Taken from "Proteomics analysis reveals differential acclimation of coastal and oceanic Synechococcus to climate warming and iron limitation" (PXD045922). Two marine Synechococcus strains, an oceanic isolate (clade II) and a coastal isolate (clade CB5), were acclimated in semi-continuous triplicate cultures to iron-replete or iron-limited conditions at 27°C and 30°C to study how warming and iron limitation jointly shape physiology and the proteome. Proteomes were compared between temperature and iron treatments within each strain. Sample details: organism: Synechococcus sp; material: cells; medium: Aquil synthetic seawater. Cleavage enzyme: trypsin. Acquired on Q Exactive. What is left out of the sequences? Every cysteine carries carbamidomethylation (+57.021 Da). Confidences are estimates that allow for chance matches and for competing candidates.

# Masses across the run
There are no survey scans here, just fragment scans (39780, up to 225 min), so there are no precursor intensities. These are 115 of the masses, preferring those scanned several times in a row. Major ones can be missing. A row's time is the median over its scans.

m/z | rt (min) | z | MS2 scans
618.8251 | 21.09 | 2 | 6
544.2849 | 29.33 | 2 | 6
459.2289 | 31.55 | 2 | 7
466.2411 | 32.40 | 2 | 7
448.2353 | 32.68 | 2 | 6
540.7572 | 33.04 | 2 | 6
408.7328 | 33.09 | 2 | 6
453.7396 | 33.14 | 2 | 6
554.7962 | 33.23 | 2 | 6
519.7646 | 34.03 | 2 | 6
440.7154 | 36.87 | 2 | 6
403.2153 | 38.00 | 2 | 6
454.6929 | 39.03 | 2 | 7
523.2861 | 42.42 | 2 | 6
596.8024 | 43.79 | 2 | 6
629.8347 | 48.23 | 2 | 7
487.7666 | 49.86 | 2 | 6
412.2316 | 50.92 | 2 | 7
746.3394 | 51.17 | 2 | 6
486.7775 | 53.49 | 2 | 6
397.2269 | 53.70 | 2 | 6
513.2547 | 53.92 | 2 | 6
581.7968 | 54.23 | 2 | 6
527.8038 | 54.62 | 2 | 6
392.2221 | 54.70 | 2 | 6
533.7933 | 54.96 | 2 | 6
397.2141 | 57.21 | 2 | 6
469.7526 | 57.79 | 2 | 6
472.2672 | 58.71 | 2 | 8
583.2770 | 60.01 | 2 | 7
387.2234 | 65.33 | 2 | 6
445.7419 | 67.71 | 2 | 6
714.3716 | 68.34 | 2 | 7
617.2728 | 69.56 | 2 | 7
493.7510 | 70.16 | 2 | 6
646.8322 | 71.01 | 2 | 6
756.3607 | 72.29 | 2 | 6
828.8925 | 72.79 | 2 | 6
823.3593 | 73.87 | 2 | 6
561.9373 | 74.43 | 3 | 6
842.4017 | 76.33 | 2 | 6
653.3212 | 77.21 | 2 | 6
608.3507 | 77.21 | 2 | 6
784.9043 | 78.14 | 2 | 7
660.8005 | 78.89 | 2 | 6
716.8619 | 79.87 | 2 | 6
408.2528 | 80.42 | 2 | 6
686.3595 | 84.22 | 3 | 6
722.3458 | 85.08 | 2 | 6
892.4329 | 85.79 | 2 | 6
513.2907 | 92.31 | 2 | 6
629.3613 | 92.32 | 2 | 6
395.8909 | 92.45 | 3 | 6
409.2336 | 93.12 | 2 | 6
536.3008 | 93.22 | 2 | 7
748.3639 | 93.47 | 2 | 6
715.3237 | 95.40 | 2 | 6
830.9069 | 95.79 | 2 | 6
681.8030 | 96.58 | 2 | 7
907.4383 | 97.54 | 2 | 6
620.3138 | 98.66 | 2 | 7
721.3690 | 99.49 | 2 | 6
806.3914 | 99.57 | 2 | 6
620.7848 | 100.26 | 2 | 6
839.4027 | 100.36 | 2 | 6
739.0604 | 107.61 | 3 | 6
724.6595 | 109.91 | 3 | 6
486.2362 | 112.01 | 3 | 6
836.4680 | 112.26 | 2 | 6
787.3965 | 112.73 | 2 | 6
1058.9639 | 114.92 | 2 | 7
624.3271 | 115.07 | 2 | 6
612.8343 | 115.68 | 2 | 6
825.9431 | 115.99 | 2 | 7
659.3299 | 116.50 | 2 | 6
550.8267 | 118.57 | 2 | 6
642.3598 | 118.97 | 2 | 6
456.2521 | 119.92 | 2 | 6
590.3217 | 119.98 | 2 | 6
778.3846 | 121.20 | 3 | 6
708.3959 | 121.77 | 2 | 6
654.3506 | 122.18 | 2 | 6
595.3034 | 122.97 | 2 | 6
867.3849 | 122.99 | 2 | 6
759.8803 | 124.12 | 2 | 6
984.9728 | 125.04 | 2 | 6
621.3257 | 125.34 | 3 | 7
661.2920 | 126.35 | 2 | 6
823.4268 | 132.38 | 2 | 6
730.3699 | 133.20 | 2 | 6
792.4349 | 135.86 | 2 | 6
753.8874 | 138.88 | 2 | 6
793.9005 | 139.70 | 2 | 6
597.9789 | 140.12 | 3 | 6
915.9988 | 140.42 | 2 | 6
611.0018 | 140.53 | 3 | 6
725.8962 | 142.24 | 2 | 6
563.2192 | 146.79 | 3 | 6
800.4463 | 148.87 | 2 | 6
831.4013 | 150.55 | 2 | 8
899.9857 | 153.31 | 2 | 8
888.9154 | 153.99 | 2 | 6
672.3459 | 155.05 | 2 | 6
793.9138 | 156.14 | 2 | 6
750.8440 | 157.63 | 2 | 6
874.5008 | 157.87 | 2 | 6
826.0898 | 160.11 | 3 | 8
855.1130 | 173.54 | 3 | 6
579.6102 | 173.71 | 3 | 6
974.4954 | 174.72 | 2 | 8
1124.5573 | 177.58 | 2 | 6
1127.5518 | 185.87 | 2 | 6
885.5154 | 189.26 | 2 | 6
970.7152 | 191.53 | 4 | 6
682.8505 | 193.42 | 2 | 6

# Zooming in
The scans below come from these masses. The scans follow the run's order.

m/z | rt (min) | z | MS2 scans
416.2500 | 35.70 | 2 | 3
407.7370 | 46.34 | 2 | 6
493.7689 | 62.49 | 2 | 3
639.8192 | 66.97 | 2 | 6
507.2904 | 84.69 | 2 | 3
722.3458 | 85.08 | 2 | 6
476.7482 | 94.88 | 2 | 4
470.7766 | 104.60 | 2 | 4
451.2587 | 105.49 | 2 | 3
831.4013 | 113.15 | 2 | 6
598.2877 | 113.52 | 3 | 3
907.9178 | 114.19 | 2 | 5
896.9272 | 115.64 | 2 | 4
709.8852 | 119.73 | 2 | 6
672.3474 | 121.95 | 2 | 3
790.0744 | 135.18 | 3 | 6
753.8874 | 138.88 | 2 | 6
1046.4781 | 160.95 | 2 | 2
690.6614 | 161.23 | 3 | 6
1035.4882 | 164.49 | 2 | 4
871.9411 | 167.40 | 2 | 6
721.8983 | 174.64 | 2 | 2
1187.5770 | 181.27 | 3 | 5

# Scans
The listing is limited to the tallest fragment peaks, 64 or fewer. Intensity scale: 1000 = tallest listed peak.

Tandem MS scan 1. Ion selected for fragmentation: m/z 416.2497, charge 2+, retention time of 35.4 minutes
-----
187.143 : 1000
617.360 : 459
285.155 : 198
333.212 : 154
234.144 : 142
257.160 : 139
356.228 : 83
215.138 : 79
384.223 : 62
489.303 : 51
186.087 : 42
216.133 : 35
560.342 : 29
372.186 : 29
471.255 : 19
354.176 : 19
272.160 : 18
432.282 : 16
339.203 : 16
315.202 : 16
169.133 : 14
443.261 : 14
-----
Peak annotations: a2 (187.14), y7 (617.36), internal GAGV (285.16), y3 (333.21), y2 (234.14), b2 (215.14), y5 (489.30), internal GAG (186.09), y2-H2O (216.13), y6 (560.34), b3 (272.16), y4 (432.28), y3-H2O (315.20)
Assignment: TIGAGVVSK (prob. 99%)

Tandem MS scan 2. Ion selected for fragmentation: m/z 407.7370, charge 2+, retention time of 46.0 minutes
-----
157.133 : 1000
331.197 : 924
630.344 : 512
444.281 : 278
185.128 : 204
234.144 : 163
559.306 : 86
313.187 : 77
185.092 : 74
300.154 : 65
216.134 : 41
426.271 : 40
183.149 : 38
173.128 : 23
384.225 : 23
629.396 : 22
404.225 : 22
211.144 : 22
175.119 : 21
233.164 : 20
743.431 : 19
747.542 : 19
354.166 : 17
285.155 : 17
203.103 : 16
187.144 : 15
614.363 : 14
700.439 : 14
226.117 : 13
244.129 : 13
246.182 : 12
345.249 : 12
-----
Peak annotations: a2 (157.13), y3 (331.20), y6 (630.34), y4 (444.28), b2 (185.13), y2 (234.14), y5 (559.31), y3-H2O (313.19), internal PS (185.09), internal IAD (300.15), y2-H2O (216.13), y4-H2O (426.27), internal LP-CO (183.15), internal LP (211.14), y7 (743.43)
Assignment: AIADLPSK (prob. 99%)

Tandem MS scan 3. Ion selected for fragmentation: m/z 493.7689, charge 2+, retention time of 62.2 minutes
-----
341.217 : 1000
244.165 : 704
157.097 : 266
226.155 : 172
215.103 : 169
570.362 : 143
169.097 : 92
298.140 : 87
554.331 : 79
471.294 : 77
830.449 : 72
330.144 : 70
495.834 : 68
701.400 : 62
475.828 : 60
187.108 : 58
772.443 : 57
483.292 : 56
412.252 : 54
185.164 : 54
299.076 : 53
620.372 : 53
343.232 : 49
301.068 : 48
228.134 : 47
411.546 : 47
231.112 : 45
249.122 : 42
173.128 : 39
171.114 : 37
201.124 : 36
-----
Peak annotations: y3 (341.22), y2 (244.17), b2 (157.10), y2-H2O (226.16), internal AP (169.10), y6 (554.33), y8 (830.45), y7 (701.40), y5 (483.29), y4 (412.25)
Assignment: GVEFAAAPPK (prob. 99%)

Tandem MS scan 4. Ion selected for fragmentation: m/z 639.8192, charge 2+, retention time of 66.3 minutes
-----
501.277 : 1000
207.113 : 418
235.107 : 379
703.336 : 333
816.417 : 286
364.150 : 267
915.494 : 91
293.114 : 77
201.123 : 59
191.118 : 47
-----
Peak annotations: y4 (501.28), a2 (207.11), b2 (235.11), y6 (703.34), y7 (816.42), b3 (364.15), y8 (915.49), internal YE (293.11), internal LS (201.12)
Assignment: AYEVLSDPQTR (prob. 99%)

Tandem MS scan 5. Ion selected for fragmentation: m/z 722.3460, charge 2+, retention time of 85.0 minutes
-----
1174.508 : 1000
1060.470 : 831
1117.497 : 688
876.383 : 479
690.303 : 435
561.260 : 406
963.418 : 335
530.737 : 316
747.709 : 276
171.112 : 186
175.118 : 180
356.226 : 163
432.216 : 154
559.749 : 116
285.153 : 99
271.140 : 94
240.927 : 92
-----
Peak annotations: y10 (1174.51), y8 (1060.47), y9 (1117.50), y6 (876.38), y5 (690.30), y4 (561.26), y7 (963.42), y8 2+ (530.74), b2 (171.11), y1 (175.12), y3 (432.22), internal GVGG (271.14)
Assignment: LGVGGPSWEEQER (prob. 99%)

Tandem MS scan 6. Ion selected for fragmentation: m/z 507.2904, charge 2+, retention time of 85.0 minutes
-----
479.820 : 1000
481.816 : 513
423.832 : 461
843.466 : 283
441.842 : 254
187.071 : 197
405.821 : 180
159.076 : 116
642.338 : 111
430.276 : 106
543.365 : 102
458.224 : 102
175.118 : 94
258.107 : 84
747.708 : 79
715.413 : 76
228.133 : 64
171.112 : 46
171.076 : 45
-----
Peak annotations: y9 (843.47), y4 (430.28), y5 (543.37), y1 (175.12), y7 (715.41), b3 (228.13), b2 (171.11)
Assignment: AVGAGDIAALR (prob. 99%)

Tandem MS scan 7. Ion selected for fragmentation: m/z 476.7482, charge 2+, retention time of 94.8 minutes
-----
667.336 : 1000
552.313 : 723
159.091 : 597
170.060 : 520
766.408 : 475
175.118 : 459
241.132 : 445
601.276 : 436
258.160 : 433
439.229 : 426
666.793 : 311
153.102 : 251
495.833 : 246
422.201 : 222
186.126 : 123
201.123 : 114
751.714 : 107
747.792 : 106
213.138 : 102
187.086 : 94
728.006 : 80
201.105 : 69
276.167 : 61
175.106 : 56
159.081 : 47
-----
Peak annotations: y5 (667.34), y4 (552.31), immonium W (159.09), y6 (766.41), y1 (175.12), a2 (258.16), y3 (439.23), y3-NH3 (422.20), y2 (276.17)
Assignment: WVDIYTR (prob. 99%)

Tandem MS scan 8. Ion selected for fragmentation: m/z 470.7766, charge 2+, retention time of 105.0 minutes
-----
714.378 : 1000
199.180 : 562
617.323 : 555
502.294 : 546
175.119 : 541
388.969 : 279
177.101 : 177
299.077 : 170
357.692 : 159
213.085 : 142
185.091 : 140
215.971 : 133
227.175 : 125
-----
Peak annotations: y6 (714.38), a2 (199.18), y5 (617.32), y4 (502.29), y1 (175.12), y6 2+ (357.69), internal PD (213.09), internal PD-CO (185.09), b2 (227.18)
Assignment: ILPDVEVR (prob. 99%)

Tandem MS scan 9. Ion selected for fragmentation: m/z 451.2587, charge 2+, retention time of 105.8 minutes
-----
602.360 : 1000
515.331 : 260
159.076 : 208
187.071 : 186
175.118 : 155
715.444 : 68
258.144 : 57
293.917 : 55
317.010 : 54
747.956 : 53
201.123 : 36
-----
Peak annotations: y5 (602.36), y4 (515.33), a2 (159.08), b2 (187.07), y1 (175.12), y6 (715.44), internal IS (201.12)
Assignment: GEISVQIR (prob. 95%)

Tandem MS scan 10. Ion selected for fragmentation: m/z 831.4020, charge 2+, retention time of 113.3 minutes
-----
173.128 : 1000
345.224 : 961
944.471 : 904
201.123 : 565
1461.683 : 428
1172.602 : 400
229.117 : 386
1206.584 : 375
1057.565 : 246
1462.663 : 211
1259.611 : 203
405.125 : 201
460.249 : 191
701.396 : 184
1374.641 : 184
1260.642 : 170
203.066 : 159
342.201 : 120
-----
Peak annotations: a2 (173.13), y3 (345.22), y8 (944.47), b2 (201.12), y13 (1461.68), y10 (1172.60), internal DI (229.12), y9 (1057.57), y11 (1259.61), internal SDSD (405.13), y4 (460.25), y6 (701.40), y12 (1374.64), internal SD (203.07)
Assignment: SLSDSDINEQIDGLR (prob. 99%)

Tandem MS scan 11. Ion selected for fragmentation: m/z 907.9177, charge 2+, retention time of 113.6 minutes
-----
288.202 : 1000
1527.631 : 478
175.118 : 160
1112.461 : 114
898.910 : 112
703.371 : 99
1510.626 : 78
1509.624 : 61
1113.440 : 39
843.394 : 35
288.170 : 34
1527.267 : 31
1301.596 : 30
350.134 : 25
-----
Peak annotations: y2 (288.20), b14 (1527.63), y1 (175.12), b10 (1112.46), prec-H2O 2+ (898.91), y6 (703.37), b14-H2O isotope (1510.63), b14-H2O (1509.62), y15 2+ (843.39), y12-NH3 (1301.60), b3 (350.13)
Assignment: EGYFPVAPNDTAQDIR + a sodium ion in place of a proton (+21.982 Da) (site open) (prob. 40%) or none of these (prob. 60%)

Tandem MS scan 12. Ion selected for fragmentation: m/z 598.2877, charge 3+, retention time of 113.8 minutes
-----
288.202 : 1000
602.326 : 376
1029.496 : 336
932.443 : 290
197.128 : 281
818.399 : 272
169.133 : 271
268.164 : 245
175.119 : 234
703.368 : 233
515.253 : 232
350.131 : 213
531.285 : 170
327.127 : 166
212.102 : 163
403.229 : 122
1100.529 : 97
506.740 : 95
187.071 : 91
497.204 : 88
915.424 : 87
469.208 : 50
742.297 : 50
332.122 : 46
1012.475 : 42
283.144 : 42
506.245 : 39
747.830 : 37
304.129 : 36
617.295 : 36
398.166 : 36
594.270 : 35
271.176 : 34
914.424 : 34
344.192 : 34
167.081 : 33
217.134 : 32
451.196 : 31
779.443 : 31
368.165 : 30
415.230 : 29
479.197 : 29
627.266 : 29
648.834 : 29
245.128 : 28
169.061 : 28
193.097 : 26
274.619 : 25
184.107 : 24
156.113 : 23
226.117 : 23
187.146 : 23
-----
Peak annotations: y2 (288.20), y5 (602.33), y9 (1029.50), y8 (932.44), internal PV (197.13), y7 (818.40), internal PV-CO (169.13), internal PVA (268.16), y1 (175.12), y6 (703.37), y9 2+ (515.25), b3 (350.13), y4 (531.29), internal PND (327.13), internal PN (212.10), y3 (403.23), y10 (1100.53), y9-NH3 2+ (506.74), b2 (187.07), b4 (497.20), y8-NH3 (915.42), a4 (469.21), b3-H2O (332.12), y9-NH3 (1012.48), y9-H2O 2+ (506.25), internal APND (398.17), y2-NH3 (271.18), y8-H2O (914.42), internal FP-CO (217.13), b4-H2O (479.20), y12 2+ (648.83), internal FP (245.13), b2-H2O (169.06), internal PN-CO (184.11)
Assignment: EGYFPVAPNDTAQDIR (prob. 99%)

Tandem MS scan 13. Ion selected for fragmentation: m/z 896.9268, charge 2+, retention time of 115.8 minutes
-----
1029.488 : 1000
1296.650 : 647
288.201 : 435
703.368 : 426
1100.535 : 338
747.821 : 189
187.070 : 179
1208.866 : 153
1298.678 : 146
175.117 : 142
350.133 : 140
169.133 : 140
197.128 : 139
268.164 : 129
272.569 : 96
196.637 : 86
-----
Same neutral mass as scan 12, at another charge, but 2 min later. The peaks in common include scan 12's b2, b3, y1, y2, y6, y9 and y10.
Peak annotations: y9 (1029.49), y12 (1296.65), y2 (288.20), y6 (703.37), y10 (1100.54), b2 (187.07), y1 (175.12), b3 (350.13), internal PV-CO (169.13), internal PV (197.13), internal PVA (268.16)
Assignment: EGYFPVAPNDTAQDIR (prob. 99%)

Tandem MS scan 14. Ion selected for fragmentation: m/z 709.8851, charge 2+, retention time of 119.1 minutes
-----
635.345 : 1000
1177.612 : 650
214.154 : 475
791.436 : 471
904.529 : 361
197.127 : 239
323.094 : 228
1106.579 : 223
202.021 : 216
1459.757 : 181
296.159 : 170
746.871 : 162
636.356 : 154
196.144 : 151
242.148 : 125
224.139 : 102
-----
Peak annotations: y5 (635.35), y11 (1177.61), a2 (214.15), y7 (791.44), y8 (904.53), internal VP (197.13), y10 (1106.58), b3-NH3 (296.16), b2 (242.15), b2-H2O (224.14)
Assignment: QIASDLGVPLYSR (prob. 90%)

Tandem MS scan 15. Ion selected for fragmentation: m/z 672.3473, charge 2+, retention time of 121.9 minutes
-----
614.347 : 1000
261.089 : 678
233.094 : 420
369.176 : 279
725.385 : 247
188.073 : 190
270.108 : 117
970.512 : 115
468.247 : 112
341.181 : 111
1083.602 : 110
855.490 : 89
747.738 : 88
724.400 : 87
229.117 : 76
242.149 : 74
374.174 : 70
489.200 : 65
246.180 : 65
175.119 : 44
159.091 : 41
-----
Peak annotations: y6 (614.35), b2 (261.09), a2 (233.09), internal PGDV (369.18), y7-NH3 (725.39), internal PGD (270.11), y9 (970.51), internal PGDVV (468.25), y10 (1083.60), y8 (855.49), y7-H2O (724.40), internal LD (229.12), internal LQ (242.15), b3 (374.17), b4 (489.20), y2 (246.18)
Assignment: MELDLQPGDVVK (prob. 90%)

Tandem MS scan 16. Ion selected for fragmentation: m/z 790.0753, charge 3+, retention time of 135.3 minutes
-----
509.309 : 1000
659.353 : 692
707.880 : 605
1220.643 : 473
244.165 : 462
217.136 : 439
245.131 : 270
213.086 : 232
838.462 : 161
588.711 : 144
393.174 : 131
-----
Peak annotations: y5 (509.31), y13 2+ (659.35), y14 2+ (707.88), y12 (1220.64), y2 (244.17), a2 (217.14), b2 (245.13), internal DP (213.09), y8 (838.46)
Assignment: MLIADPDPTPPPEGVSLEPPAPK (prob. 90%)

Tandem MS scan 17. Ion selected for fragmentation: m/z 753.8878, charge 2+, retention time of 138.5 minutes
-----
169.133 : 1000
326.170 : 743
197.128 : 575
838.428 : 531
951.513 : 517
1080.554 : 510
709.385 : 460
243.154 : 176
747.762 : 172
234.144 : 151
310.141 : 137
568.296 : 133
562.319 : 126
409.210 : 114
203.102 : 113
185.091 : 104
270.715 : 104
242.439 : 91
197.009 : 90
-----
Peak annotations: internal PV-CO (169.13), internal PVE (326.17), internal PV (197.13), y7 (838.43), y8 (951.51), y9 (1080.55), y6 (709.39), y2 (234.14), b3-H2O (310.14), internal PVELE (568.30), y5 (562.32), b4-H2O (409.21), a2 (203.10)
Assignment: ETPVELEFSQISK (prob. 99%)

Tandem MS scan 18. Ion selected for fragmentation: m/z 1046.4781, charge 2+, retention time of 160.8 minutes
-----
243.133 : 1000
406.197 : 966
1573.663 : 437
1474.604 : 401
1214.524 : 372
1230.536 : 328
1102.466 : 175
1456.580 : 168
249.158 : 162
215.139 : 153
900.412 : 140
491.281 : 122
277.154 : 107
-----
Peak annotations: b2 (243.13), b3 (406.20), y14 (1573.66), y13 (1474.60), y11 (1230.54), y9 (1102.47), y13-H2O (1456.58), internal YI-CO (249.16), a2 (215.14), y7 (900.41), internal YI (277.15)
Assignment: IEYIVEDGASDWPTFAEK with a sodium ion in place of a proton (+21.982 Da) (unlocalised) (prob. 40%) or none of these (prob. 60%)

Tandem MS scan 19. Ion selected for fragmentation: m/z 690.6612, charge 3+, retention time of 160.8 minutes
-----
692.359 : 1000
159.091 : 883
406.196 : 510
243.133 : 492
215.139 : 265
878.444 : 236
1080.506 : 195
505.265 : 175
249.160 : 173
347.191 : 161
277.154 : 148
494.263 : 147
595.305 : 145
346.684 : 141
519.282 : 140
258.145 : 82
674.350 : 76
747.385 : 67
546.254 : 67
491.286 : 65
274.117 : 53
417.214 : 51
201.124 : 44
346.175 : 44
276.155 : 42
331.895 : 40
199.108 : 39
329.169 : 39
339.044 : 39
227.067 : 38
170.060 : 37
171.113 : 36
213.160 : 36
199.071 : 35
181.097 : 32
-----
Peak annotations: y6 (692.36), immonium W (159.09), b3 (406.20), b2 (243.13), a2 (215.14), y7 (878.44), y9 (1080.51), internal EYIV (505.27), internal YI-CO (249.16), y3 (347.19), internal YI (277.15), y4 (494.26), y5 (595.31), y6 2+ (346.68), b4 (519.28), y2-H2O (258.15), y6-H2O (674.35), b6 (747.39), internal PTFAE (546.25), a4 (491.29), internal PTFA (417.21), internal PTF (346.18), y2 (276.16), internal PT (199.11), internal PT-CO (171.11), internal IV (213.16), internal PT-H2O (181.10)
Assignment: IEYIVEDGASDWPTFAEK (prob. 99%)

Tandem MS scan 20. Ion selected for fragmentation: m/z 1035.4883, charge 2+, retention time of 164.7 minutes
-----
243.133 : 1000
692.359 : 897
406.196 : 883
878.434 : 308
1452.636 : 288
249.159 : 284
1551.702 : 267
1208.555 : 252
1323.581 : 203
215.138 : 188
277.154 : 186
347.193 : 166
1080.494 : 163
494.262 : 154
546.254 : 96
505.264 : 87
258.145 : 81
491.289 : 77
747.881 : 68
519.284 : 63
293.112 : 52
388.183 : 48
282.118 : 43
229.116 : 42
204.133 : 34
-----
Same neutral mass as scan 19, in a different charge state, but 4 min later. The peaks in common include that scan's b2, b3, b4, y3, y4, y6, y7 and y9.
Peak annotations: b2 (243.13), y6 (692.36), b3 (406.20), y7 (878.43), y13 (1452.64), internal YI-CO (249.16), y14 (1551.70), y11 (1208.56), y12 (1323.58), a2 (215.14), internal YI (277.15), y3 (347.19), y9 (1080.49), y4 (494.26), internal PTFAE (546.25), internal EYIV (505.26), y2-H2O (258.15), a4 (491.29), b4 (519.28), internal EY (293.11), b3-H2O (388.18), internal VE (229.12)
Assignment: IEYIVEDGASDWPTFAEK (prob. 99%)

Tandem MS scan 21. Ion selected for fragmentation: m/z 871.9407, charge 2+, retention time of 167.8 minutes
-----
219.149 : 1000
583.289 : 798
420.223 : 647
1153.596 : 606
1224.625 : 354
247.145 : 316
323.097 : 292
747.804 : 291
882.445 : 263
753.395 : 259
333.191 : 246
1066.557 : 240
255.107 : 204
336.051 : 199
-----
Peak annotations: a2 (219.15), y4 (583.29), y3 (420.22), y10 (1153.60), y11 (1224.63), b2 (247.15), y7 (882.45), y6 (753.40), y2 (333.19), y9 (1066.56)
Assignment: FVNGTASALEAVYSWK (prob. 99%)

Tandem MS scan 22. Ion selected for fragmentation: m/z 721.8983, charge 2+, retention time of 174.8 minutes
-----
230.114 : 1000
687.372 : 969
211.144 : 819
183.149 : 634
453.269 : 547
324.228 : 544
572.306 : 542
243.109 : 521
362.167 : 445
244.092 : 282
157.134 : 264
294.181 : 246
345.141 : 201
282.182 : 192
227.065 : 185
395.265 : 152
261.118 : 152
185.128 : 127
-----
Peak annotations: internal PLLEYA (687.37), internal PLLE (453.27), internal IPL (324.23), y5 (572.31), y2-H2O (243.11), y3 (362.17), y2-NH3 (244.09), a2 (157.13), y3-NH3 (345.14), b3 (282.18), b4 (395.27), y2 (261.12), b2 (185.13)
Assignment: AIPLLEYAPITQN (prob. 99%)

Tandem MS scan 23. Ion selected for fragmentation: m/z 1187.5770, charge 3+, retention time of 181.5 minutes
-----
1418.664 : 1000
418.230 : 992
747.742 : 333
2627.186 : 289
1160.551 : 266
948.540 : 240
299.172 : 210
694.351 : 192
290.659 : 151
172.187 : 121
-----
Peak annotations: y12 (1418.66), y4 (418.23), b11 (1160.55), b3 (299.17), y6 (694.35)
Assignment: IGQITADGQFEILESTDGPVAPQAWNQFEPSSK (prob. 60%) or none of these (prob. 40%)

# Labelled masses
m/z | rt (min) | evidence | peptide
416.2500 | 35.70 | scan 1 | TIGAGVVSK
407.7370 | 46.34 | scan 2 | AIADLPSK
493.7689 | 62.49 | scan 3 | GVEFAAAPPK
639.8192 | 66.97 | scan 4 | AYEVLSDPQTR
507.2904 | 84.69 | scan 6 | AVGAGDIAALR
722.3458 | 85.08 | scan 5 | LGVGGPSWEEQER
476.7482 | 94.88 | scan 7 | WVDIYTR
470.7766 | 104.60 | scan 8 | ILPDVEVR
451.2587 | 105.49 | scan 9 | GEISVQIR
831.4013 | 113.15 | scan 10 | SLSDSDINEQIDGLR
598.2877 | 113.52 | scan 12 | EGYFPVAPNDTAQDIR
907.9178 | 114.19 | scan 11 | EGYFPVAPNDTAQDIR, carrying a sodium ion in place of a proton (+21.982 Da) at an undetermined site (only a guess)
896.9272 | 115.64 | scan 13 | EGYFPVAPNDTAQDIR
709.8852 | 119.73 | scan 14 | QIASDLGVPLYSR
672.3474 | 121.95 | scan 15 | MELDLQPGDVVK
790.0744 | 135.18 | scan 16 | MLIADPDPTPPPEGVSLEPPAPK
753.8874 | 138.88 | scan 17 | ETPVELEFSQISK
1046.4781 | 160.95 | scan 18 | IEYIVEDGASDWPTFAEK and a sodium ion in place of a proton (+21.982 Da), position not fixed by the fragments (only a guess)
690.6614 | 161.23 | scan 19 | IEYIVEDGASDWPTFAEK
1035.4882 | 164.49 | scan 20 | IEYIVEDGASDWPTFAEK
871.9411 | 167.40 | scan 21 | FVNGTASALEAVYSWK
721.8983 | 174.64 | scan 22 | AIPLLEYAPITQN
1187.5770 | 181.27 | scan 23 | IGQITADGQFEILESTDGPVAPQAWNQFEPSSK (uncertain)